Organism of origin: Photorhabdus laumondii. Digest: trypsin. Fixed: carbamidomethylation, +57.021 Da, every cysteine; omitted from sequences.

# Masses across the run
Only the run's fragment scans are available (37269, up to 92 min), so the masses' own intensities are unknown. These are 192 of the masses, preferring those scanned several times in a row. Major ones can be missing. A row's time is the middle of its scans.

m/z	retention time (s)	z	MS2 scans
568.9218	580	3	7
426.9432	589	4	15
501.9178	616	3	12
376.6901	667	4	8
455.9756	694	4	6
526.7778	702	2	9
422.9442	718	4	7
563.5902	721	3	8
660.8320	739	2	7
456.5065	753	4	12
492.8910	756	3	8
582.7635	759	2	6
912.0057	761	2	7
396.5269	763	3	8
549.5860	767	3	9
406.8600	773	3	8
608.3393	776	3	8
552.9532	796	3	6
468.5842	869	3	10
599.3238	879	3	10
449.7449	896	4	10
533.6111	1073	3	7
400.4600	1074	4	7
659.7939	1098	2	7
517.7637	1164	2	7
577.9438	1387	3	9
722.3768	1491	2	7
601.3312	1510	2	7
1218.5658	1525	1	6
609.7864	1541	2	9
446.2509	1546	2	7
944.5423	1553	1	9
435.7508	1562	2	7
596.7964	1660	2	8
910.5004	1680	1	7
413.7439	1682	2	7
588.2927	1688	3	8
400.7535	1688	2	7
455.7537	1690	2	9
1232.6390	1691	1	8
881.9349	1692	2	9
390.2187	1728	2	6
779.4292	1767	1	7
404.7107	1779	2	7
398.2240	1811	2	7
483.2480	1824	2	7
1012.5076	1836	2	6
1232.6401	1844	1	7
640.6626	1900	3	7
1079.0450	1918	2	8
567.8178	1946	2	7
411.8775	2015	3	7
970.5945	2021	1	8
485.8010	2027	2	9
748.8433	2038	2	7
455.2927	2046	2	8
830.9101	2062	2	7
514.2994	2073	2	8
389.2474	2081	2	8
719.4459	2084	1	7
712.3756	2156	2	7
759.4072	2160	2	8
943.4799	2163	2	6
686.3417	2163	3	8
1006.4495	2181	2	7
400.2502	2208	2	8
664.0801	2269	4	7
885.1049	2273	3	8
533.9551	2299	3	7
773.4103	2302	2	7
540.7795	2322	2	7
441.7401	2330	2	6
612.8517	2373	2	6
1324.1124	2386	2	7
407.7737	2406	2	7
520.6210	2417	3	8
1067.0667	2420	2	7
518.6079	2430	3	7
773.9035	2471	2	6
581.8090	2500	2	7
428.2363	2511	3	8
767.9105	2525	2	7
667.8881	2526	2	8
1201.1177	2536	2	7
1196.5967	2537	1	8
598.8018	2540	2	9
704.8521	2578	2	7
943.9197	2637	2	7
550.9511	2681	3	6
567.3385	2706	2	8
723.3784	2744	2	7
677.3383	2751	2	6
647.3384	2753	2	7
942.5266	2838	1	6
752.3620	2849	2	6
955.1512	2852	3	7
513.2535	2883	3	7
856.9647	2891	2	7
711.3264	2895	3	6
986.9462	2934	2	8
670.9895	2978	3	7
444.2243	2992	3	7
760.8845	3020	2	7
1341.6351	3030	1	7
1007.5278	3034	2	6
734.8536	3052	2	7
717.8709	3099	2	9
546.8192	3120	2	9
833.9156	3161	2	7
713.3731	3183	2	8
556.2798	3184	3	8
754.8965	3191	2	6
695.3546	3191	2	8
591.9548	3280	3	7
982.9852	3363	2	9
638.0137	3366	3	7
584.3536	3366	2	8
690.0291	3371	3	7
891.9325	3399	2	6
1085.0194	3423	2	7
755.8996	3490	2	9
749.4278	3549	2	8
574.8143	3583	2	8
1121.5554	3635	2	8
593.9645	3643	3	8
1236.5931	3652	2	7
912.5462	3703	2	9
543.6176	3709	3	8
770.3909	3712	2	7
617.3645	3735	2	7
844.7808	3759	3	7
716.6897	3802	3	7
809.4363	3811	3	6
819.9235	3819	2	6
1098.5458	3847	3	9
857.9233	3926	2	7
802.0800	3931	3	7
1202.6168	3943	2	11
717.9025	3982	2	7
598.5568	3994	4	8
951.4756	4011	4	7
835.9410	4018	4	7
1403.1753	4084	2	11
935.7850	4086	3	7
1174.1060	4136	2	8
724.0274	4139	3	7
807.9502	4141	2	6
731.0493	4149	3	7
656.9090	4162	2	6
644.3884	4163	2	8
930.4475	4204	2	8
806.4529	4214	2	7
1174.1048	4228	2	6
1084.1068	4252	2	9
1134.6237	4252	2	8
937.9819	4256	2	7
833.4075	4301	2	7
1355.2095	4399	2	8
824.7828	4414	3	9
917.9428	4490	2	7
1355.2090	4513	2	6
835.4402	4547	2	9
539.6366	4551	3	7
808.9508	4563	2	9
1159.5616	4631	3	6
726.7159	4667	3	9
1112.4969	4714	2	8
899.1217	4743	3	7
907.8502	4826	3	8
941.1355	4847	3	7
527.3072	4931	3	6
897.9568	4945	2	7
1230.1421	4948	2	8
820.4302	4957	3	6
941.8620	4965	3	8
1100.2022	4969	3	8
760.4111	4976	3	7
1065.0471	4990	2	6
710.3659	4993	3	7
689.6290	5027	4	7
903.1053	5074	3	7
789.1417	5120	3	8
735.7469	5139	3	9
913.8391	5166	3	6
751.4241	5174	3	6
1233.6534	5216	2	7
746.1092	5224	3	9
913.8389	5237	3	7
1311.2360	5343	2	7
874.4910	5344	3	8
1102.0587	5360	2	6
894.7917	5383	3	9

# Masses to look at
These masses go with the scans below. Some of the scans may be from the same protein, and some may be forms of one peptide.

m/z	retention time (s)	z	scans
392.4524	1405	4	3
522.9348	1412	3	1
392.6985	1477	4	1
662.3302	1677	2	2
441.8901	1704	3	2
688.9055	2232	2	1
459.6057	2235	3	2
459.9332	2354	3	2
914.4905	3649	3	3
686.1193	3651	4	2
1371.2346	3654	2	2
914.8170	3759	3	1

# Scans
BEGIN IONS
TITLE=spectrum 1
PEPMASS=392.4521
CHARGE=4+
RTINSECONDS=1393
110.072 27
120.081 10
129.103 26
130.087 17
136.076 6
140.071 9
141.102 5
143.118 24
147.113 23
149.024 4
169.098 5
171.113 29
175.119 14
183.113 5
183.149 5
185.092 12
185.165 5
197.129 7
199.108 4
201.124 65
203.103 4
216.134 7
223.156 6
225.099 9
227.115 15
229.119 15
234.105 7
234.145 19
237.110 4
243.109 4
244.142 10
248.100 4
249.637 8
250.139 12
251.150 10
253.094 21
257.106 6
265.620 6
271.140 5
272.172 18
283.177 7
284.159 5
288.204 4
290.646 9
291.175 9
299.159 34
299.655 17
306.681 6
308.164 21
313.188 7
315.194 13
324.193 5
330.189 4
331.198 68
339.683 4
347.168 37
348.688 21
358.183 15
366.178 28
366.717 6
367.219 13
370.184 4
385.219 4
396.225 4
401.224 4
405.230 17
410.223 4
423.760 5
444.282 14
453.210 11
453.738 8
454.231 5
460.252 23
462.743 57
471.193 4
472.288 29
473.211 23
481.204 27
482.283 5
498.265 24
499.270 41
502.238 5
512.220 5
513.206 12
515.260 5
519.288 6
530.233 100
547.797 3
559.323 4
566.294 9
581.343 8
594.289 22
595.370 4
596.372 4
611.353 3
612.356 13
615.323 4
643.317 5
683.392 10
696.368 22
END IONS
Proposed sequence: SRNDGLDIDHIPSK, probability 0.99
Peak annotations:
| m/z | ion |
|---|---|
| 147.113 | y(1) |
| 234.145 | y(2) |
| 331.198 | y(3) |
| 444.282 | y(4) |
| 581.343 | y(5) |
| 291.175 | y(5)++ |
| 696.368 | y(6) |
| 348.688 | y(6)++ |
| 405.230 | y(7)++ |
| 462.743 | y(8)++ |
| 519.288 | y(9)++ |
| 547.797 | y(10)++ |
| 244.142 | b(2) |
| 358.183 | b(3) |
| 473.211 | b(4) |
| 237.110 | b(4)++ |
| 530.233 | b(5) |
| 265.620 | b(5)++ |
| 643.317 | b(6) |
| 129.103 | y(1)-H2O |
| 130.087 | y(1)-NH3 |
| 216.134 | y(2)-H2O |
| 313.188 | y(3)-H2O |
| 339.683 | y(6)-H2O++ |
| 396.225 | y(7)-H2O++ |
| 453.738 | y(8)-H2O++ |
| 454.231 | y(8)-NH3++ |
| 227.115 | b(2)-NH3 |
| 512.220 | b(5)-H2O |
| 513.206 | b(5)-NH3 |
| 257.106 | b(5)-NH3++ |
| 330.189 | a(3) |
| 502.238 | a(5) |
| 615.323 | a(6) |
| 366.178 | internal-IDH |
| 481.204 | internal-DIDH |
| 110.072 | immonium H |

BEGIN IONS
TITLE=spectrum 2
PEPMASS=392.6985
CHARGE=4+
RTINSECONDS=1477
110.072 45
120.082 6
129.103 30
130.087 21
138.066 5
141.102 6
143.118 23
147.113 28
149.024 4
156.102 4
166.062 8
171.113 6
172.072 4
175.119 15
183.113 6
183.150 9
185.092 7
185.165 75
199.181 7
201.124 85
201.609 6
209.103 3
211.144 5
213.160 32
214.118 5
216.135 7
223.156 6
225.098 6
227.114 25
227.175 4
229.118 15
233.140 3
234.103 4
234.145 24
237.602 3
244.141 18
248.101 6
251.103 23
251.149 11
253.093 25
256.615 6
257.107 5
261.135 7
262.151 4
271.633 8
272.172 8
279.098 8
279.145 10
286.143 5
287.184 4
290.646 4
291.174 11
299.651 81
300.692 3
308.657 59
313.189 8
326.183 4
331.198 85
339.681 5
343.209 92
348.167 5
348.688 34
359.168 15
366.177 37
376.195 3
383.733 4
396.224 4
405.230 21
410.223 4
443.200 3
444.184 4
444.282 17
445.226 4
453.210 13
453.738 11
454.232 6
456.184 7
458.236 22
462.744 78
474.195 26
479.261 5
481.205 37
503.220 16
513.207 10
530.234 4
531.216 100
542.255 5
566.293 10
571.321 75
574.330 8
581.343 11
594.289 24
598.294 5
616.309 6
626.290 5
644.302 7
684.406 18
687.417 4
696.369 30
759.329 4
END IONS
Relative to scan 1, this peptide measures about 0.99 Da heavier. Shared peaks include scan 1's y(3), y(4), y(5), y(5)++, y(6), y(6)++, y(7)++ and y(8)++. Shifted by that mass, divided by the ion's charge: that scan's b(3) to 359.168, b(4) to 474.195, b(4)++ to 237.602, b(5) to 531.216, b(6) to 644.302.
Proposed sequence: SRN[Deamidated]DGLDIDHIPSK, probability 0.98
Peak annotations:
| m/z | ion |
|---|---|
| 147.113 | y(1) |
| 234.145 | y(2) |
| 331.198 | y(3) |
| 444.282 | y(4) |
| 581.343 | y(5) |
| 291.174 | y(5)++ |
| 696.369 | y(6) |
| 348.688 | y(6)++ |
| 405.230 | y(7)++ |
| 462.744 | y(8)++ |
| 244.141 | b(2) |
| 359.168 | b(3) |
| 474.195 | b(4) |
| 237.602 | b(4)++ |
| 531.216 | b(5) |
| 644.302 | b(6) |
| 759.329 | b(7) |
| 129.103 | y(1)-H2O |
| 130.087 | y(1)-NH3 |
| 216.135 | y(2)-H2O |
| 313.189 | y(3)-H2O |
| 339.681 | y(6)-H2O++ |
| 396.224 | y(7)-H2O++ |
| 453.738 | y(8)-H2O++ |
| 454.232 | y(8)-NH3++ |
| 227.114 | b(2)-NH3 |
| 456.184 | b(4)-H2O |
| 513.207 | b(5)-H2O |
| 257.107 | b(5)-H2O++ |
| 626.290 | b(6)-H2O |
| 503.220 | a(5) |
| 616.309 | a(6) |
| 286.143 | internal-DGL |
| 366.177 | internal-IDH |
| 444.184 | internal-RN[Deamidated]DG |
| 479.261 | internal-IDHI |
| 481.205 | internal-DIDH |
| 110.072 | immonium H |

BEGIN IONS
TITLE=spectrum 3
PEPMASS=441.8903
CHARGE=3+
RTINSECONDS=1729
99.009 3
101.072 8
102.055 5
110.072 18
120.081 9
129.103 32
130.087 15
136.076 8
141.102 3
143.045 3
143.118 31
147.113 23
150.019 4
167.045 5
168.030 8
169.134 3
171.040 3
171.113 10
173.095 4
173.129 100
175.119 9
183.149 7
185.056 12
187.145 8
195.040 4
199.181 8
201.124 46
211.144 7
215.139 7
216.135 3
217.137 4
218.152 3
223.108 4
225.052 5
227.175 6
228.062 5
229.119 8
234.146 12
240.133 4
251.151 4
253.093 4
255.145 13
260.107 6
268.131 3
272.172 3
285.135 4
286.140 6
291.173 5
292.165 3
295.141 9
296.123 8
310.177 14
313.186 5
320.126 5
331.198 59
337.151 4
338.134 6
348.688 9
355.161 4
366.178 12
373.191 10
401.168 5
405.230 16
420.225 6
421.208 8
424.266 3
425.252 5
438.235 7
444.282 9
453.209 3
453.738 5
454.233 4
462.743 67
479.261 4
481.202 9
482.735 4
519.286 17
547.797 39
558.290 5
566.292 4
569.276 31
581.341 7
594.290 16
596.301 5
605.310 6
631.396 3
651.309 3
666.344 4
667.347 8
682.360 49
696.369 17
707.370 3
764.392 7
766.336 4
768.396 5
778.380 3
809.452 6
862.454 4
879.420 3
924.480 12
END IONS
Against scan 1, the neutral mass is about 243.13 Da lighter. The peaks in common include that scan's y(5), y(5)++, y(6), y(6)++, y(7)++, y(8)++, y(9)++ and y(10)++.
Proposed sequence: NDGLDIDHIPSK, probability 0.99
Peak annotations:
| m/z | ion |
|---|---|
| 147.113 | y(1) |
| 234.146 | y(2) |
| 331.198 | y(3) |
| 444.282 | y(4) |
| 581.341 | y(5) |
| 291.173 | y(5)++ |
| 696.369 | y(6) |
| 348.688 | y(6)++ |
| 809.452 | y(7) |
| 405.230 | y(7)++ |
| 924.480 | y(8) |
| 462.743 | y(8)++ |
| 519.286 | y(9)++ |
| 547.797 | y(10)++ |
| 605.310 | y(11)++ |
| 129.103 | y(1)-H2O |
| 130.087 | y(1)-NH3 |
| 216.135 | y(2)-H2O |
| 313.186 | y(3)-H2O |
| 453.738 | y(8)-H2O++ |
| 454.233 | y(8)-NH3++ |
| 596.301 | y(11)-H2O++ |
| 286.140 | internal-DGL |
| 366.178 | internal-IDH |
| 401.168 | internal-DGLD |
| 479.261 | internal-IDHI |
| 481.202 | internal-DIDH |
| 110.072 | immonium H |

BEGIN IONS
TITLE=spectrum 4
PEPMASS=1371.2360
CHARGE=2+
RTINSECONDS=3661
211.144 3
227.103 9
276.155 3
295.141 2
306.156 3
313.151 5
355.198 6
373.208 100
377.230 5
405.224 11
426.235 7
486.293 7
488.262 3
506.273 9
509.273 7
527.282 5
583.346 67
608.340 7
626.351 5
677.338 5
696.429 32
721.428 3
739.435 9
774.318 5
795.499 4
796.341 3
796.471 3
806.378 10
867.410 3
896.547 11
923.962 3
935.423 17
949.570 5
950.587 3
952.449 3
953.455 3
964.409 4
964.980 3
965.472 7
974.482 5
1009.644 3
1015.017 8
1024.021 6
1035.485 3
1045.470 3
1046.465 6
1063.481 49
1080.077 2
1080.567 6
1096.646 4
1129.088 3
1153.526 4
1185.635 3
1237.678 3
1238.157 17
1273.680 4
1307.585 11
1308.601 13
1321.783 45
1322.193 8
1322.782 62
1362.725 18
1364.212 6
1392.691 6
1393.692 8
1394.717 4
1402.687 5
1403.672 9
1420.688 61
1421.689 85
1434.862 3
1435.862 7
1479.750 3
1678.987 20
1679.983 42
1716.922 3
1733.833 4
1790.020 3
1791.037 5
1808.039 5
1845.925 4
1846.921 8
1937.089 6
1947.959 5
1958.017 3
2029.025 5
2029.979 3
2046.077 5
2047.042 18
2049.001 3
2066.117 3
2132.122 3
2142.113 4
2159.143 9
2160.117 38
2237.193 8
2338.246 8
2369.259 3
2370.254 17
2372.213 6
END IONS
Proposed sequence: VPAHTGNEEQPFIPSQITVLPIPEK, probability 0.99
Peak annotations:
| m/z | ion |
|---|---|
| 276.155 | y(2) |
| 373.208 | y(3) |
| 486.293 | y(4) |
| 583.346 | y(5) |
| 696.429 | y(6) |
| 795.499 | y(7) |
| 896.547 | y(8) |
| 1009.644 | y(9) |
| 1321.783 | y(12) |
| 1434.862 | y(13) |
| 1678.987 | y(15) |
| 405.224 | b(4) |
| 506.273 | b(5) |
| 677.338 | b(7) |
| 806.378 | b(8) |
| 935.423 | b(9) |
| 1063.481 | b(10) |
| 1420.688 | b(13) |
| 1845.925 | b(17) |
| 2159.143 | b(20) |
| 2369.259 | b(22) |
| 355.198 | y(3)-H2O |
| 1790.020 | y(16)-NH3 |
| 488.262 | b(5)-H2O |
| 1045.470 | b(10)-H2O |
| 1046.465 | b(10)-NH3 |
| 1402.687 | b(13)-H2O |
| 1403.672 | b(13)-NH3 |
| 964.980 | b(18)-H2O++ |
| 965.472 | b(18)-NH3++ |
| 2029.025 | b(19)-NH3 |
| 1015.017 | b(19)-NH3++ |
| 2142.113 | b(20)-NH3 |
| 377.230 | a(4) |
| 1035.485 | a(10) |
| 1392.691 | a(13) |
| 1362.725 | parent-NH3++ |
| 211.144 | internal-IP |
| 227.103 | internal-PE |
| 295.141 | internal-PSQ-H2O |
| 306.156 | internal-PAH |
| 313.151 | internal-PSQ |
| 426.235 | internal-IPSQ |
| 527.282 | internal-PSQIT |
| 626.351 | internal-PSQITV |
| 1322.782 | y(12) isotope |
| 1393.692 | a(13) isotope |
| 1394.717 | a(13) 2nd isotope |
| 1421.689 | b(13) isotope |
| 1791.037 | y(16)-NH3 isotope |
| 1846.921 | b(17) isotope |

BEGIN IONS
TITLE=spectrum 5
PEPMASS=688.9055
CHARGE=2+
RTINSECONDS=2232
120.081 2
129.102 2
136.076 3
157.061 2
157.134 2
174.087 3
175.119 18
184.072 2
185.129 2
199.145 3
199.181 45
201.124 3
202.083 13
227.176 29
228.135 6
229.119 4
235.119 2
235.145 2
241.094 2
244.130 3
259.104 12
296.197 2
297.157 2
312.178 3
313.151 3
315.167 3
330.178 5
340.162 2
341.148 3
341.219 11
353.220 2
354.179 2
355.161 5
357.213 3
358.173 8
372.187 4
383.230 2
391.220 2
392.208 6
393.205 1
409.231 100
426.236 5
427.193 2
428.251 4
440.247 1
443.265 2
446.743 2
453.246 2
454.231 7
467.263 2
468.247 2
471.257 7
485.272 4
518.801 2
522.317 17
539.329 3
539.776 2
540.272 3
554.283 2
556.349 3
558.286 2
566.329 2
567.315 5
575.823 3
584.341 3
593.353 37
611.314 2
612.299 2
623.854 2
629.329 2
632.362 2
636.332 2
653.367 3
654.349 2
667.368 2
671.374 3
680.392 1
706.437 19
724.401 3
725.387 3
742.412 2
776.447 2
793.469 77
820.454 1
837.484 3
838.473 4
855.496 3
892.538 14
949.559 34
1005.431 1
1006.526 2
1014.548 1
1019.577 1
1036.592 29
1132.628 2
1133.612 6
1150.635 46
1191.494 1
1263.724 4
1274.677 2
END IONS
Proposed sequence: ILNSGVSIAIPHR, probability 0.99
Peak annotations:
| m/z | ion |
|---|---|
| 175.119 | y(1) |
| 312.178 | y(2) |
| 409.231 | y(3) |
| 522.317 | y(4) |
| 593.353 | y(5) |
| 706.437 | y(6) |
| 793.469 | y(7) |
| 892.538 | y(8) |
| 949.559 | y(9) |
| 1036.592 | y(10) |
| 518.801 | y(10)++ |
| 1150.635 | y(11) |
| 575.823 | y(11)++ |
| 1263.724 | y(12) |
| 632.362 | y(12)++ |
| 227.176 | b(2) |
| 341.219 | b(3) |
| 428.251 | b(4) |
| 485.272 | b(5) |
| 584.341 | b(6) |
| 671.374 | b(7) |
| 855.496 | b(9) |
| 391.220 | y(3)-H2O |
| 392.208 | y(3)-NH3 |
| 776.447 | y(7)-NH3 |
| 1132.628 | y(11)-H2O |
| 1133.612 | y(11)-NH3 |
| 623.854 | y(12)-NH3++ |
| 467.263 | b(5)-H2O |
| 468.247 | b(5)-NH3 |
| 566.329 | b(6)-H2O |
| 567.315 | b(6)-NH3 |
| 653.367 | b(7)-H2O |
| 654.349 | b(7)-NH3 |
| 837.484 | b(9)-H2O |
| 838.473 | b(9)-NH3 |
| 199.181 | a(2) |
| 556.349 | a(6) |
| 680.392 | parent-NH3++ |
| 157.134 | internal-IA-CO |
| 174.087 | internal-NS-CO |
| 184.072 | internal-NS-H2O |
| 185.129 | internal-IA |
| 201.124 | internal-SI |
| 202.083 | internal-NS |
| 228.135 | internal-LN |
| 235.119 | internal-PH |
| 241.094 | internal-NSG-H2O |
| 244.130 | internal-SGV |
| 259.104 | internal-NSG |
| 297.157 | internal-LNS-H2O |
| 315.167 | internal-LNS |
| 357.213 | internal-GVSI |
| 358.173 | internal-NSGV |
| 372.187 | internal-LNSG |
| 393.205 | y(3)-NH3 isotope |

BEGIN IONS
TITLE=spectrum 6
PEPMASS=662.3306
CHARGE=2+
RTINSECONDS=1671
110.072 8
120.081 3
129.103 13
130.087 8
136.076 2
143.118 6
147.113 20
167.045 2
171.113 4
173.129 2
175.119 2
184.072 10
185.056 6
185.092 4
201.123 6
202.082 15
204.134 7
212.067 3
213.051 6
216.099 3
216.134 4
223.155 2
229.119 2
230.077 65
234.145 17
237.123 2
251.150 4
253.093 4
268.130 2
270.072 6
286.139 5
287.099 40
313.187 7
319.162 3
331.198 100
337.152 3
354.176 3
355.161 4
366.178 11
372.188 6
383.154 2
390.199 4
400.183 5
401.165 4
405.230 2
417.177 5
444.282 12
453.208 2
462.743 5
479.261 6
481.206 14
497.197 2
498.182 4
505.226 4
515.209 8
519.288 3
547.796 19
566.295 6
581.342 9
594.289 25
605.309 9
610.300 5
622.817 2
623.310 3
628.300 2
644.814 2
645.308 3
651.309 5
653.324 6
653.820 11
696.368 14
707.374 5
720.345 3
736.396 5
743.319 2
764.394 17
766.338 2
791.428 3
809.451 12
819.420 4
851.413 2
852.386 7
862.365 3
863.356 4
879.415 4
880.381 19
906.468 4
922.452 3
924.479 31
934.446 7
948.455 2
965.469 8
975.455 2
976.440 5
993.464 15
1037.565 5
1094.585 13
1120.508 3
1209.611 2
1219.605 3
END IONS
The same neutral mass as scan 3, in a different charge state. Shared peaks include scan 3's y(6), y(7), y(7)++, y(8), y(8)++, y(9)++, y(10)++ and y(11)++.
Proposed sequence: NDGLDIDHIPSK, probability 0.99
Peak annotations:
| m/z | ion |
|---|---|
| 147.113 | y(1) |
| 234.145 | y(2) |
| 331.198 | y(3) |
| 444.282 | y(4) |
| 581.342 | y(5) |
| 696.368 | y(6) |
| 809.451 | y(7) |
| 405.230 | y(7)++ |
| 924.479 | y(8) |
| 462.743 | y(8)++ |
| 1037.565 | y(9) |
| 519.288 | y(9)++ |
| 1094.585 | y(10) |
| 547.796 | y(10)++ |
| 1209.611 | y(11) |
| 605.309 | y(11)++ |
| 230.077 | b(2) |
| 287.099 | b(3) |
| 400.183 | b(4) |
| 515.209 | b(5) |
| 628.300 | b(6) |
| 743.319 | b(7) |
| 880.381 | b(8) |
| 993.464 | b(9) |
| 129.103 | y(1)-H2O |
| 130.087 | y(1)-NH3 |
| 216.134 | y(2)-H2O |
| 313.187 | y(3)-H2O |
| 906.468 | y(8)-H2O |
| 212.067 | b(2)-H2O |
| 213.051 | b(2)-NH3 |
| 270.072 | b(3)-NH3 |
| 383.154 | b(4)-NH3 |
| 497.197 | b(5)-H2O |
| 498.182 | b(5)-NH3 |
| 862.365 | b(8)-H2O |
| 863.356 | b(8)-NH3 |
| 975.455 | b(9)-H2O |
| 976.440 | b(9)-NH3 |
| 202.082 | a(2) |
| 372.188 | a(4) |
| 852.386 | a(8) |
| 965.469 | a(9) |
| 653.324 | parent-H2O++ |
| 653.820 | parent-NH3++ |
| 143.118 | internal-GL-CO |
| 171.113 | internal-GL |
| 185.092 | internal-PS |
| 201.123 | internal-LD-CO |
| 223.155 | internal-HI-CO |
| 229.119 | internal-LD |
| 251.150 | internal-HI |
| 253.093 | internal-DH |
| 286.139 | internal-DGL |
| 366.178 | internal-IDH |
| 401.165 | internal-DGLD |
| 479.261 | internal-IDHI |
| 481.206 | internal-DIDH |
| 110.072 | immonium H |
Another precursor seems to contribute: RDWYVVDADGK [z=2] - y(2) 204.134, y(3) 319.162, y(4) 390.199, y(5) 505.226, b(5) 720.345, b(6) 819.420, b(7) 934.446, b(9) 1120.508

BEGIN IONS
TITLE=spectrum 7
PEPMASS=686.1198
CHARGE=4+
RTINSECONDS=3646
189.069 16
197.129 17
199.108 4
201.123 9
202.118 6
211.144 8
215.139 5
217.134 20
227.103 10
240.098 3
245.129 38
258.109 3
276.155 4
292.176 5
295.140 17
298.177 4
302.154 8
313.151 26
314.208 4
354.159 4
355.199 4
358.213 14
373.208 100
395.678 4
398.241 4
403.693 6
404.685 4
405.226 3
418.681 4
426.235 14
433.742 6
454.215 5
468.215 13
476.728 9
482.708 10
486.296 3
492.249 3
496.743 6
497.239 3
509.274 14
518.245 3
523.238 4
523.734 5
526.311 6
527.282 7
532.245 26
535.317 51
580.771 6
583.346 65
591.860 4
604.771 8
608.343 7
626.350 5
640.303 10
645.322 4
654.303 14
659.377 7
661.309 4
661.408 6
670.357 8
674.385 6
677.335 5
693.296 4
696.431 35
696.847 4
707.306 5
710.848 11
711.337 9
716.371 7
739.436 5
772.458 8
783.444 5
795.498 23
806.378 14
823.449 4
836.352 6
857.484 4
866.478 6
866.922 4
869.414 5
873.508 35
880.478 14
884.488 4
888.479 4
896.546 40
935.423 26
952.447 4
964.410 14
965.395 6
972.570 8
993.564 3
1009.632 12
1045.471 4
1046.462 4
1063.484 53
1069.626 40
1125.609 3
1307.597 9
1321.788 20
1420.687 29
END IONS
Same neutral mass as scan 4, in a different charge state and at about the same time. The peaks in common include scan 4's y(2), y(3), y(4), y(5), y(6), y(7), y(8) and y(9).
Proposed sequence: VPAHTGNEEQPFIPSQITVLPIPEK, probability 0.99
Peak annotations:
| m/z | ion |
|---|---|
| 276.155 | y(2) |
| 373.208 | y(3) |
| 486.296 | y(4) |
| 583.346 | y(5) |
| 292.176 | y(5)++ |
| 696.431 | y(6) |
| 795.498 | y(7) |
| 896.546 | y(8) |
| 1009.632 | y(9) |
| 197.129 | b(2) |
| 405.226 | b(4) |
| 677.335 | b(7) |
| 806.378 | b(8) |
| 403.693 | b(8)++ |
| 935.423 | b(9) |
| 468.215 | b(9)++ |
| 1063.484 | b(10) |
| 532.245 | b(10)++ |
| 580.771 | b(11)++ |
| 1307.597 | b(12) |
| 654.303 | b(12)++ |
| 1420.687 | b(13) |
| 710.848 | b(13)++ |
| 866.922 | b(16)++ |
| 355.199 | y(3)-H2O |
| 1045.471 | b(10)-H2O |
| 1046.462 | b(10)-NH3 |
| 523.238 | b(10)-H2O++ |
| 523.734 | b(10)-NH3++ |
| 199.108 | internal-PE-CO |
| 201.123 | internal-TV |
| 211.144 | internal-IP |
| 215.139 | internal-IT |
| 217.134 | internal-PF-CO |
| 227.103 | internal-PE |
| 240.098 | internal-EQ-H2O |
| 245.129 | internal-PF |
| 258.109 | internal-EQ |
| 295.140 | internal-PSQ-H2O |
| 298.177 | internal-IPS |
| 313.151 | internal-PSQ |
| 314.208 | internal-ITV |
| 358.213 | internal-PFI |
| 426.235 | internal-IPSQ |
| 527.282 | internal-PSQIT |
| 626.350 | internal-PSQITV |
| 670.357 | internal-PFIPSQ |

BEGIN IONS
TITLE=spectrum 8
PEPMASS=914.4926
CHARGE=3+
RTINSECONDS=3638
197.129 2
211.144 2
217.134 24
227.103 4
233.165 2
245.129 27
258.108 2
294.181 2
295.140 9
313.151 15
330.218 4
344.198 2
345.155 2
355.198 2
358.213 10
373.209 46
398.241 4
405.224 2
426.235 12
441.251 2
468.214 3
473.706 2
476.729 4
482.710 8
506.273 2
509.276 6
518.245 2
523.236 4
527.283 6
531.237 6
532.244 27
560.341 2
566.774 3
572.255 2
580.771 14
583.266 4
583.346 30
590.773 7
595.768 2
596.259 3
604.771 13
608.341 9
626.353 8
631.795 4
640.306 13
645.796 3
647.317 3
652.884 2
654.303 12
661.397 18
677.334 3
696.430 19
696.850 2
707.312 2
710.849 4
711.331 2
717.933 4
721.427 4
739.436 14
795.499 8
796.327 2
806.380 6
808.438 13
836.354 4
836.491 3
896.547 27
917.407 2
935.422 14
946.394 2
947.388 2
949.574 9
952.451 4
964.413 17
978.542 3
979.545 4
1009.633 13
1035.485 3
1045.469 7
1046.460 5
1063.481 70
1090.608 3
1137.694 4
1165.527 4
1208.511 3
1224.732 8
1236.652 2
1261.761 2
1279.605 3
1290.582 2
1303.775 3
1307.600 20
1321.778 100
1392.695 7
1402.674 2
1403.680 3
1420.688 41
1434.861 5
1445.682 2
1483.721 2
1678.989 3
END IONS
The same neutral mass as scan 4, at another charge and at about the same time. Recurring here: that scan's y(5), y(6), y(7), y(8), y(9), y(12), y(13) and y(15).
Proposed sequence: VPAHTGNEEQPFIPSQITVLPIPEK, probability 0.99
Peak annotations:
| m/z | ion |
|---|---|
| 373.209 | y(3) |
| 583.346 | y(5) |
| 696.430 | y(6) |
| 795.499 | y(7) |
| 896.547 | y(8) |
| 1009.633 | y(9) |
| 1137.694 | y(10) |
| 1224.732 | y(11) |
| 1321.778 | y(12) |
| 661.397 | y(12)++ |
| 1434.861 | y(13) |
| 717.933 | y(13)++ |
| 1678.989 | y(15) |
| 197.129 | b(2) |
| 405.224 | b(4) |
| 506.273 | b(5) |
| 677.334 | b(7) |
| 806.380 | b(8) |
| 935.422 | b(9) |
| 468.214 | b(9)++ |
| 1063.481 | b(10) |
| 532.244 | b(10)++ |
| 580.771 | b(11)++ |
| 1307.600 | b(12) |
| 654.303 | b(12)++ |
| 1420.688 | b(13) |
| 710.849 | b(13)++ |
| 355.198 | y(3)-H2O |
| 560.341 | y(10)-H2O++ |
| 1303.775 | y(12)-H2O |
| 652.884 | y(12)-NH3++ |
| 917.407 | b(9)-H2O |
| 1045.469 | b(10)-H2O |
| 1046.460 | b(10)-NH3 |
| 523.236 | b(10)-H2O++ |
| 572.255 | b(11)-NH3++ |
| 1290.582 | b(12)-NH3 |
| 645.796 | b(12)-NH3++ |
| 1402.674 | b(13)-H2O |
| 1035.485 | a(10) |
| 1279.605 | a(12) |
| 1392.695 | a(13) |
| 211.144 | internal-IP |
| 217.134 | internal-PF-CO |
| 227.103 | internal-PE |
| 245.129 | internal-PF |
| 258.108 | internal-EQ |
| 295.140 | internal-PSQ-H2O |
| 313.151 | internal-PSQ |
| 358.213 | internal-PFI |
| 426.235 | internal-IPSQ |
| 527.283 | internal-PSQIT |
| 626.353 | internal-PSQITV |
| 1403.680 | b(13)-H2O isotope |

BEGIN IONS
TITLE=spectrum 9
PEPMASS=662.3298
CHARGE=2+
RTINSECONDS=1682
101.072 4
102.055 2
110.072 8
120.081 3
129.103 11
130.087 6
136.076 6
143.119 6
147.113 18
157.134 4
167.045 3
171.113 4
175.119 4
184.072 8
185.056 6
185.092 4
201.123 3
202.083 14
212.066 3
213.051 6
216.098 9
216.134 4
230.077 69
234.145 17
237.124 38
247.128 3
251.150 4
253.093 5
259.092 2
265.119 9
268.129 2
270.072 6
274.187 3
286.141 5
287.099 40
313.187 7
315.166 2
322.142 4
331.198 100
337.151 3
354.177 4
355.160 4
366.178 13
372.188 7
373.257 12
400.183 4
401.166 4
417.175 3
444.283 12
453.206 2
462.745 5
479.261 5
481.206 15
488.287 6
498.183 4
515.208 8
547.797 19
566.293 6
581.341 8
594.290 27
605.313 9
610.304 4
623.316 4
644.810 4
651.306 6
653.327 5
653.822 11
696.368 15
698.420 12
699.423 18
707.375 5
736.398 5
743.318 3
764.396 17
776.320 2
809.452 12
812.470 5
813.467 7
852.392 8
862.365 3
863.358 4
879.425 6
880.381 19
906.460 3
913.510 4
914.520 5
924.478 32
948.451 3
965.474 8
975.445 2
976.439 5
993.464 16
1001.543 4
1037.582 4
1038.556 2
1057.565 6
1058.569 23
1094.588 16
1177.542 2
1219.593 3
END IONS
The same precursor as scan 6 and at about the same time. The peaks in common include that scan's y(5), y(6), y(7), y(8), y(8)++, y(10), y(10)++ and y(11)++.
Proposed sequence: NDGLDIDHIPSK, probability 0.99
Peak annotations:
| m/z | ion |
|---|---|
| 147.113 | y(1) |
| 234.145 | y(2) |
| 331.198 | y(3) |
| 444.283 | y(4) |
| 581.341 | y(5) |
| 696.368 | y(6) |
| 809.452 | y(7) |
| 924.478 | y(8) |
| 462.745 | y(8)++ |
| 1094.588 | y(10) |
| 547.797 | y(10)++ |
| 605.313 | y(11)++ |
| 230.077 | b(2) |
| 287.099 | b(3) |
| 400.183 | b(4) |
| 515.208 | b(5) |
| 743.318 | b(7) |
| 880.381 | b(8) |
| 993.464 | b(9) |
| 1177.542 | b(11) |
| 129.103 | y(1)-H2O |
| 130.087 | y(1)-NH3 |
| 216.134 | y(2)-H2O |
| 313.187 | y(3)-H2O |
| 212.066 | b(2)-H2O |
| 213.051 | b(2)-NH3 |
| 270.072 | b(3)-NH3 |
| 498.183 | b(5)-NH3 |
| 862.365 | b(8)-H2O |
| 863.358 | b(8)-NH3 |
| 975.445 | b(9)-H2O |
| 976.439 | b(9)-NH3 |
| 202.083 | a(2) |
| 372.188 | a(4) |
| 852.392 | a(8) |
| 965.474 | a(9) |
| 653.327 | parent-H2O++ |
| 653.822 | parent-NH3++ |
| 143.119 | internal-GL-CO |
| 171.113 | internal-GL |
| 185.092 | internal-PS |
| 251.150 | internal-HI |
| 253.093 | internal-DH |
| 286.141 | internal-DGL |
| 366.178 | internal-IDH |
| 401.166 | internal-DGLD |
| 479.261 | internal-IDHI |
| 481.206 | internal-DIDH |
| 110.072 | immonium H |

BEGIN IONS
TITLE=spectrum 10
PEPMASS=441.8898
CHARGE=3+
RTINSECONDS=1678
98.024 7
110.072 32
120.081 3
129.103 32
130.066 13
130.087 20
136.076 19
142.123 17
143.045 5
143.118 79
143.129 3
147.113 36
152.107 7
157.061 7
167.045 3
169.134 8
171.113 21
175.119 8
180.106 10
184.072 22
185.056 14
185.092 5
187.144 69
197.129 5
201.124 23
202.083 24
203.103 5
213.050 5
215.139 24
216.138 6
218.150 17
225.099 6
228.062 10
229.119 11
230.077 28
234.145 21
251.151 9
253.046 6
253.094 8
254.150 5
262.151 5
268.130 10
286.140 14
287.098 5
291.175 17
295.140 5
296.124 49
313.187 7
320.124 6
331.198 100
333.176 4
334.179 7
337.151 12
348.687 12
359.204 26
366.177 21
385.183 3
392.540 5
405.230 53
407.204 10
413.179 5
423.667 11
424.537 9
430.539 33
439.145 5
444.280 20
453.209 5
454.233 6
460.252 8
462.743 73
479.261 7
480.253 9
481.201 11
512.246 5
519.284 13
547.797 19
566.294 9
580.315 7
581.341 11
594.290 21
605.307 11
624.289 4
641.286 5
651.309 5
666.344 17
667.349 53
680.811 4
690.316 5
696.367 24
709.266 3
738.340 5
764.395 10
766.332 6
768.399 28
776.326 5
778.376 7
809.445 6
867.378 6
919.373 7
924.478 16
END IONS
Same neutral mass as scan 6, at another charge and at about the same time. Recurring here: that scan's y(6), y(7), y(7)++, y(8), y(8)++, y(9)++, y(10)++ and y(11)++.
Proposed sequence: NDGLDIDHIPSK, probability 0.99
Peak annotations:
| m/z | ion |
|---|---|
| 147.113 | y(1) |
| 234.145 | y(2) |
| 331.198 | y(3) |
| 444.280 | y(4) |
| 581.341 | y(5) |
| 291.175 | y(5)++ |
| 696.367 | y(6) |
| 348.687 | y(6)++ |
| 809.445 | y(7) |
| 405.230 | y(7)++ |
| 924.478 | y(8) |
| 462.743 | y(8)++ |
| 519.284 | y(9)++ |
| 547.797 | y(10)++ |
| 605.307 | y(11)++ |
| 230.077 | b(2) |
| 287.098 | b(3) |
| 129.103 | y(1)-H2O |
| 130.087 | y(1)-NH3 |
| 216.138 | y(2)-H2O |
| 313.187 | y(3)-H2O |
| 454.233 | y(8)-NH3++ |
| 213.050 | b(2)-NH3 |
| 202.083 | a(2) |
| 286.140 | internal-DGL |
| 366.177 | internal-IDH |
| 479.261 | internal-IDHI |
| 481.201 | internal-DIDH |
| 110.072 | immonium H |

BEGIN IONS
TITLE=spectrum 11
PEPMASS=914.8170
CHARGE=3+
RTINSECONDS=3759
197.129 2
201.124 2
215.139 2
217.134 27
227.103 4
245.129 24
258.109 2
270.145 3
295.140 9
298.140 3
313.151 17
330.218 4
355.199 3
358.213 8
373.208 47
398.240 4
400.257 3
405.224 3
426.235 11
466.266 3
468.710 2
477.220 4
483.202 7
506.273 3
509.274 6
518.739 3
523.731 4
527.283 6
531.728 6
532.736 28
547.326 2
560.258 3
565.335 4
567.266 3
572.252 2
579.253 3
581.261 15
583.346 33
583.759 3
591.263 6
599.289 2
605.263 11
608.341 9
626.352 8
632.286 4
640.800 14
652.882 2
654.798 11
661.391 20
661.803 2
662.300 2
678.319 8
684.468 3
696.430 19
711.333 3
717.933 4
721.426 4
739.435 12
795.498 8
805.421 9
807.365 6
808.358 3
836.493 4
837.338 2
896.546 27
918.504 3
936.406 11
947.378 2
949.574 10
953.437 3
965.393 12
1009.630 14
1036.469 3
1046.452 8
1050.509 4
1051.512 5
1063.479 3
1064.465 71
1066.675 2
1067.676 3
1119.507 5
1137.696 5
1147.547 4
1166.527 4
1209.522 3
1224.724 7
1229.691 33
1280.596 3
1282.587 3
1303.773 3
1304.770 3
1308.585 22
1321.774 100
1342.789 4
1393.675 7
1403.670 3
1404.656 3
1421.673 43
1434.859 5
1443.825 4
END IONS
Relative to scan 4, this peptide measures about 0.97 Da heavier. Shared peaks include scan 4's y(3), y(5), y(6), y(7), y(8), y(9), y(12) and y(13). Moved by the same mass: that scan's b(7) to 678.319, b(8) to 807.365, b(9) to 936.406, b(10) to 1064.465, b(13) to 1421.673.
Proposed sequence: VPAHTGN[Deamidated]EEQPFIPSQITVLPIPEK, probability 0.98
Peak annotations:
| m/z | ion |
|---|---|
| 373.208 | y(3) |
| 583.346 | y(5) |
| 696.430 | y(6) |
| 795.498 | y(7) |
| 896.546 | y(8) |
| 1009.630 | y(9) |
| 1137.696 | y(10) |
| 1224.724 | y(11) |
| 1321.774 | y(12) |
| 661.391 | y(12)++ |
| 1434.859 | y(13) |
| 717.933 | y(13)++ |
| 197.129 | b(2) |
| 405.224 | b(4) |
| 506.273 | b(5) |
| 678.319 | b(7) |
| 807.365 | b(8) |
| 936.406 | b(9) |
| 468.710 | b(9)++ |
| 1064.465 | b(10) |
| 532.736 | b(10)++ |
| 581.261 | b(11)++ |
| 1308.585 | b(12) |
| 654.798 | b(12)++ |
| 1421.673 | b(13) |
| 711.333 | b(13)++ |
| 355.199 | y(3)-H2O |
| 565.335 | y(5)-H2O |
| 1303.773 | y(12)-H2O |
| 652.882 | y(12)-NH3++ |
| 1046.452 | b(10)-H2O |
| 523.731 | b(10)-H2O++ |
| 572.252 | b(11)-H2O++ |
| 1403.670 | b(13)-H2O |
| 1404.656 | b(13)-NH3 |
| 1036.469 | a(10) |
| 1280.596 | a(12) |
| 1393.675 | a(13) |
| 201.124 | internal-TV |
| 215.139 | internal-IT |
| 217.134 | internal-PF-CO |
| 227.103 | internal-PE |
| 245.129 | internal-PF |
| 258.109 | internal-EQ |
| 295.140 | internal-PSQ-H2O |
| 313.151 | internal-PSQ |
| 358.213 | internal-PFI |
| 426.235 | internal-IPSQ |
| 527.283 | internal-PSQIT |
| 579.253 | internal-PAHTGN[Deamidated] |
| 626.352 | internal-PSQITV |
| 808.358 | b(8) isotope |
| 1304.770 | y(12)-H2O isotope |

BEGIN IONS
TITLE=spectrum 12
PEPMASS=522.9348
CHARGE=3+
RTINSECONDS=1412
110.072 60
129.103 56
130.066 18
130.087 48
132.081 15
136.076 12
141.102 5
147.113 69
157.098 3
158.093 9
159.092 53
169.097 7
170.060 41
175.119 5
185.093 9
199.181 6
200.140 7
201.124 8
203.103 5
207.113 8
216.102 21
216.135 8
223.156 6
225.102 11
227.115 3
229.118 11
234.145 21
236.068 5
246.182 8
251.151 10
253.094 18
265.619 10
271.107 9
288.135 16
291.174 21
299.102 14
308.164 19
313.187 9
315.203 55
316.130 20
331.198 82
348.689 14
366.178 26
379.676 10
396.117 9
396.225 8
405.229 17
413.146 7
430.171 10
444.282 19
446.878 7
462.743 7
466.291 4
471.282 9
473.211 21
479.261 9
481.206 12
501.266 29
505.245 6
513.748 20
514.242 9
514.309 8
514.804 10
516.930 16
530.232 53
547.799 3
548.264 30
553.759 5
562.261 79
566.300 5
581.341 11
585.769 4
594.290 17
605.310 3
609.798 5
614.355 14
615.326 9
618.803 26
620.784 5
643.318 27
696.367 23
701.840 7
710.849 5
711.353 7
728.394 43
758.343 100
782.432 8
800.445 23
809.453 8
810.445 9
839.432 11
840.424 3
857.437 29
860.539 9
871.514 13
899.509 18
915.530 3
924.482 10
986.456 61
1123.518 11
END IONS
Same neutral mass as scan 1, at another charge and at about the same time. Recurring here: scan 1's y(4), y(5), y(5)++, y(6), y(6)++, y(7)++, y(8)++ and y(10)++.
Proposed sequence: SRNDGLDIDHIPSK, probability 0.99
Peak annotations:
| m/z | ion |
|---|---|
| 147.113 | y(1) |
| 234.145 | y(2) |
| 331.198 | y(3) |
| 444.282 | y(4) |
| 581.341 | y(5) |
| 291.174 | y(5)++ |
| 696.367 | y(6) |
| 348.689 | y(6)++ |
| 809.453 | y(7) |
| 405.229 | y(7)++ |
| 924.482 | y(8) |
| 462.743 | y(8)++ |
| 547.799 | y(10)++ |
| 605.310 | y(11)++ |
| 473.211 | b(4) |
| 530.232 | b(5) |
| 265.619 | b(5)++ |
| 643.318 | b(6) |
| 758.343 | b(7) |
| 379.676 | b(7)++ |
| 986.456 | b(9) |
| 1123.518 | b(10) |
| 562.261 | b(10)++ |
| 618.803 | b(11)++ |
| 710.849 | b(13)++ |
| 129.103 | y(1)-H2O |
| 130.087 | y(1)-NH3 |
| 216.135 | y(2)-H2O |
| 313.187 | y(3)-H2O |
| 157.098 | y(3)-H2O++ |
| 396.225 | y(7)-H2O++ |
| 227.115 | b(2)-NH3 |
| 609.798 | b(11)-H2O++ |
| 701.840 | b(13)-H2O++ |
| 615.326 | a(6) |
| 516.930 | parent-H2O+++ |
| 185.093 | internal-PS |
| 201.124 | internal-LD-CO |
| 223.156 | internal-HI-CO |
| 225.102 | internal-DH-CO |
| 229.118 | internal-LD |
| 251.151 | internal-HI |
| 253.094 | internal-DH |
| 366.178 | internal-IDH |
| 479.261 | internal-IDHI |
| 481.206 | internal-DIDH |
| 110.072 | immonium H |
| 711.353 | b(13)++ isotope |

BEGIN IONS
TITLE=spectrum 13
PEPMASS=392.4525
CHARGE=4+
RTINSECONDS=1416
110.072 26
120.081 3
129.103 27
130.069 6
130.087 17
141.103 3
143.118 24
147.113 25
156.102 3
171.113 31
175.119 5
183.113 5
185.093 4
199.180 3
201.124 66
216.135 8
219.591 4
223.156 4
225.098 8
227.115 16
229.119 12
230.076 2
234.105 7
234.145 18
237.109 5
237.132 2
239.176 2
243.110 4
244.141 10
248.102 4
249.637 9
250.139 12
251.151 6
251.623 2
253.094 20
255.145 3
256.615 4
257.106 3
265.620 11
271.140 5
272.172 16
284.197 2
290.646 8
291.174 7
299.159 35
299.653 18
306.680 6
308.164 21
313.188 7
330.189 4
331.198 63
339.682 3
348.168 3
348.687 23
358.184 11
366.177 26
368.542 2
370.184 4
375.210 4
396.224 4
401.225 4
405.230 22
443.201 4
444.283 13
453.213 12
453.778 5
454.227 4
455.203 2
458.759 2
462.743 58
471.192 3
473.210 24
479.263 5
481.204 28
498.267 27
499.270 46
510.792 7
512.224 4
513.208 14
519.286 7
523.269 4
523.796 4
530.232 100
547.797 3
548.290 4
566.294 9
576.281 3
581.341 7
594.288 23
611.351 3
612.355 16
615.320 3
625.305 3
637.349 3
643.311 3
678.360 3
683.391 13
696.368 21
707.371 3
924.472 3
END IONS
The same precursor as scan 1 and at about the same time. Recurring here: that scan's y(5), y(5)++, y(6), y(6)++, y(7)++, y(8)++, y(9)++ and y(10)++.
Proposed sequence: SRNDGLDIDHIPSK, probability 0.99
Peak annotations:
| m/z | ion |
|---|---|
| 147.113 | y(1) |
| 234.145 | y(2) |
| 331.198 | y(3) |
| 444.283 | y(4) |
| 581.341 | y(5) |
| 291.174 | y(5)++ |
| 696.368 | y(6) |
| 348.687 | y(6)++ |
| 405.230 | y(7)++ |
| 924.472 | y(8) |
| 462.743 | y(8)++ |
| 519.286 | y(9)++ |
| 547.797 | y(10)++ |
| 244.141 | b(2) |
| 358.184 | b(3) |
| 473.210 | b(4) |
| 237.109 | b(4)++ |
| 530.232 | b(5) |
| 265.620 | b(5)++ |
| 643.311 | b(6) |
| 129.103 | y(1)-H2O |
| 130.087 | y(1)-NH3 |
| 216.135 | y(2)-H2O |
| 313.188 | y(3)-H2O |
| 678.360 | y(6)-H2O |
| 339.682 | y(6)-H2O++ |
| 396.224 | y(7)-H2O++ |
| 454.227 | y(8)-NH3++ |
| 227.115 | b(2)-NH3 |
| 455.203 | b(4)-H2O |
| 512.224 | b(5)-H2O |
| 513.208 | b(5)-NH3 |
| 256.615 | b(5)-H2O++ |
| 257.106 | b(5)-NH3++ |
| 625.305 | b(6)-H2O |
| 330.189 | a(3) |
| 615.320 | a(6) |
| 143.118 | internal-GL-CO |
| 171.113 | internal-GL |
| 185.093 | internal-PS |
| 201.124 | internal-LD-CO |
| 223.156 | internal-HI-CO |
| 225.098 | internal-DH-CO |
| 229.119 | internal-LD |
| 230.076 | internal-ND |
| 251.151 | internal-HI |
| 253.094 | internal-DH |
| 366.177 | internal-IDH |
| 443.201 | internal-RNDG |
| 479.263 | internal-IDHI |
| 481.204 | internal-DIDH |
| 110.072 | immonium H |
| 548.290 | y(10)++ isotope |

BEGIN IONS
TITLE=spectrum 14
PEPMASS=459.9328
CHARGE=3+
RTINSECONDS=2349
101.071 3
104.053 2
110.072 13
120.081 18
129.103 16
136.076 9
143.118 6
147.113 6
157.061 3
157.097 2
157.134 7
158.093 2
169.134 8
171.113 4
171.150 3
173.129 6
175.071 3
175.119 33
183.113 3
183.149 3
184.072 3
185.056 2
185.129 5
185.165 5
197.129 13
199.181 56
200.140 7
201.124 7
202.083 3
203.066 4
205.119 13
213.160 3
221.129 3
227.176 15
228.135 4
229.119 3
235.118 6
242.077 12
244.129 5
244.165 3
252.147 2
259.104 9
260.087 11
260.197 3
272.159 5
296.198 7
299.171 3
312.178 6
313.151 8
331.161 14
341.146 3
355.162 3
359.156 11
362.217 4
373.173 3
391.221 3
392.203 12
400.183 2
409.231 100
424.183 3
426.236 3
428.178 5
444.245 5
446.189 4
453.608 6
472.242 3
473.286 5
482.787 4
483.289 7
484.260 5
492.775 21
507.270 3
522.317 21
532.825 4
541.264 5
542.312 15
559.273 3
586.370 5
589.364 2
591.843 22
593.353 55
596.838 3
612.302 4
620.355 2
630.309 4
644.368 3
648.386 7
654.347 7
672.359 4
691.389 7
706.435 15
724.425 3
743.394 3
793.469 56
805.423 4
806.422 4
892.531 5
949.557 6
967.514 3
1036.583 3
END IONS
Proposed sequence: none found

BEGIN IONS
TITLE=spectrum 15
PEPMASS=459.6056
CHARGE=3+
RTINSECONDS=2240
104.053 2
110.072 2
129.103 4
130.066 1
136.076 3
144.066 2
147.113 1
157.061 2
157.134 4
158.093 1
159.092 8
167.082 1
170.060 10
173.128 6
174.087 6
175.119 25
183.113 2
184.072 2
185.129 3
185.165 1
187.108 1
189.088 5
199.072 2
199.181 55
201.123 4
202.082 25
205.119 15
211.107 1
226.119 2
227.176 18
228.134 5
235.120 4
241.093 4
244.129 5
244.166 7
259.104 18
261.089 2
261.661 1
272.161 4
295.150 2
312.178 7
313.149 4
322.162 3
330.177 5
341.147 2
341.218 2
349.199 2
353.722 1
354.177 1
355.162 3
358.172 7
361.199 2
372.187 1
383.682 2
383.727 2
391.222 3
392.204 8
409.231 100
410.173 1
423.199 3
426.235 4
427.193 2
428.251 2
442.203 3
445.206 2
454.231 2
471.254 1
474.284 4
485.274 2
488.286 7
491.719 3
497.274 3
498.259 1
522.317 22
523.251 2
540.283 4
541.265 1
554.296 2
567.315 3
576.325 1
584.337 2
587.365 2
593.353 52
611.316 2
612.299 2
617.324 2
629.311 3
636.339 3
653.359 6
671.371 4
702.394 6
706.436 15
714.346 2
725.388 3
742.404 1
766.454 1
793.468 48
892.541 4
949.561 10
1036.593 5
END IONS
The same neutral mass as scan 5, in a different charge state and at about the same time. The peaks in common include scan 5's y(3), y(4), y(5), y(6), y(7), y(8), y(9) and y(10).
Proposed sequence: ILNSGVSIAIPHR, probability 0.99
Peak annotations:
| m/z | ion |
|---|---|
| 175.119 | y(1) |
| 312.178 | y(2) |
| 409.231 | y(3) |
| 205.119 | y(3)++ |
| 522.317 | y(4) |
| 261.661 | y(4)++ |
| 593.353 | y(5) |
| 706.436 | y(6) |
| 353.722 | y(6)++ |
| 793.468 | y(7) |
| 892.541 | y(8) |
| 949.561 | y(9) |
| 1036.593 | y(10) |
| 227.176 | b(2) |
| 341.218 | b(3) |
| 428.251 | b(4) |
| 485.274 | b(5) |
| 584.337 | b(6) |
| 671.371 | b(7) |
| 158.093 | y(1)-NH3 |
| 295.150 | y(2)-NH3 |
| 391.222 | y(3)-H2O |
| 392.204 | y(3)-NH3 |
| 576.325 | y(5)-NH3 |
| 567.315 | b(6)-NH3 |
| 653.359 | b(7)-H2O |
| 766.454 | b(8)-H2O |
| 199.181 | a(2) |
| 157.134 | internal-IA-CO |
| 173.128 | internal-SI-CO |
| 174.087 | internal-NS-CO |
| 183.113 | internal-SI-H2O |
| 184.072 | internal-NS-H2O |
| 185.129 | internal-IA |
| 187.108 | internal-VS |
| 201.123 | internal-SI |
| 202.082 | internal-NS |
| 226.119 | internal-SGV-H2O |
| 228.134 | internal-LN |
| 235.120 | internal-PH |
| 241.093 | internal-NSG-H2O |
| 244.129 | internal-SGV |
| 259.104 | internal-NSG |
| 272.161 | internal-SIA |
| 358.172 | internal-NSGV |
| 372.187 | internal-LNSG |
| 110.072 | immonium H |

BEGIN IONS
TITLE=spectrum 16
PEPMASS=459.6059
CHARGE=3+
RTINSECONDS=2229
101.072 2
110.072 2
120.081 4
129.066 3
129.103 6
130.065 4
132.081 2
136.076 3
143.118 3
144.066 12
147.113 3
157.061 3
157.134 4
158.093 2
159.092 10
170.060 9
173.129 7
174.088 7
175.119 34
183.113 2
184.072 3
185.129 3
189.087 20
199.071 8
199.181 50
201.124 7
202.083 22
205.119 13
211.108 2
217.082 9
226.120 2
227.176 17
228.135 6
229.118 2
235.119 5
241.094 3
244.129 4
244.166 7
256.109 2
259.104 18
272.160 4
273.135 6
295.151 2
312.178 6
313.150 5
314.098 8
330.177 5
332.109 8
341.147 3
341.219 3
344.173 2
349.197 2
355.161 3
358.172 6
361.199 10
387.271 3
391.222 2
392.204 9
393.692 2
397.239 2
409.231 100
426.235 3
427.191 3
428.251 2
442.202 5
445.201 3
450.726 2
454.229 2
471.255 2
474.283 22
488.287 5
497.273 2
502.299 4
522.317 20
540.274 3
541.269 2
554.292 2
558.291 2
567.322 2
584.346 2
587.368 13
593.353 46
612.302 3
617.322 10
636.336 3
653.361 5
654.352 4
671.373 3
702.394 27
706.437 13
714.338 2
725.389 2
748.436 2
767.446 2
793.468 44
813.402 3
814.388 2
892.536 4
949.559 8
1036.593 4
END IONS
Same neutral mass as scan 5, at another charge and at about the same time. The peaks in common include that scan's y(3), y(4), y(5), y(6), y(7), y(8), y(9) and y(10).
Proposed sequence: ILNSGVSIAIPHR, probability 0.99
Peak annotations:
| m/z | ion |
|---|---|
| 175.119 | y(1) |
| 312.178 | y(2) |
| 409.231 | y(3) |
| 205.119 | y(3)++ |
| 522.317 | y(4) |
| 593.353 | y(5) |
| 706.437 | y(6) |
| 793.468 | y(7) |
| 397.239 | y(7)++ |
| 892.536 | y(8) |
| 949.559 | y(9) |
| 1036.593 | y(10) |
| 227.176 | b(2) |
| 341.219 | b(3) |
| 428.251 | b(4) |
| 584.346 | b(6) |
| 671.373 | b(7) |
| 158.093 | y(1)-NH3 |
| 295.151 | y(2)-NH3 |
| 391.222 | y(3)-H2O |
| 392.204 | y(3)-NH3 |
| 653.361 | b(7)-H2O |
| 654.352 | b(7)-NH3 |
| 199.181 | a(2) |
| 157.134 | internal-IA-CO |
| 173.129 | internal-SI-CO |
| 174.088 | internal-NS-CO |
| 183.113 | internal-SI-H2O |
| 184.072 | internal-NS-H2O |
| 185.129 | internal-IA |
| 201.124 | internal-SI |
| 202.083 | internal-NS |
| 226.120 | internal-SGV-H2O |
| 228.135 | internal-LN |
| 235.119 | internal-PH |
| 241.094 | internal-NSG-H2O |
| 244.129 | internal-SGV |
| 259.104 | internal-NSG |
| 272.160 | internal-SIA |
| 358.172 | internal-NSGV |
| 110.072 | immonium H |

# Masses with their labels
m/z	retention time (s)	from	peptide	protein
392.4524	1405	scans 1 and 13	SRNDGLDIDHIPSK	Killer protein of pyocin s3 (A0A6L9JUP4)
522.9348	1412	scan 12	SRNDGLDIDHIPSK	Killer protein of pyocin s3 (A0A6L9JUP4)
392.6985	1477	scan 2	SRN[Deamidated]DGLDIDHIPSK	Killer protein of pyocin s3 (A0A6L9JUP4)
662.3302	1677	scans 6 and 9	NDGLDIDHIPSK	Killer protein of pyocin s3 (A0A6L9JUP4)
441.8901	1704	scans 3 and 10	NDGLDIDHIPSK	Killer protein of pyocin s3 (A0A6L9JUP4)
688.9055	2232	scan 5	ILNSGVSIAIPHR	Killer protein of pyocin s3 (A0A6L9JUP4)
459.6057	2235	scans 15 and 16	ILNSGVSIAIPHR	Killer protein of pyocin s3 (A0A6L9JUP4)
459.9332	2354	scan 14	unlabelled	-
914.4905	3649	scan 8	VPAHTGNEEQPFIPSQITVLPIPEK	Killer protein of pyocin s3 (A0A6L9JUP4)
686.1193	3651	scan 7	VPAHTGNEEQPFIPSQITVLPIPEK	Killer protein of pyocin s3 (A0A6L9JUP4)
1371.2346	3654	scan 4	VPAHTGNEEQPFIPSQITVLPIPEK	Killer protein of pyocin s3 (A0A6L9JUP4)
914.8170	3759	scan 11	VPAHTGN[Deamidated]EEQPFIPSQITVLPIPEK	Killer protein of pyocin s3 (A0A6L9JUP4)

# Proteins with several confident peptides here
- Scans 1, 2, 3, 4, 5, 6, 7, 8, 9, 10, 11, 12, 13, 15 and 16: 4 peptides of Killer protein of pyocin s3 (GPY51_16160, A0A6L9JUP4). These scans cover residues 362-386, 441-454 and 477-489 of its 557 residues.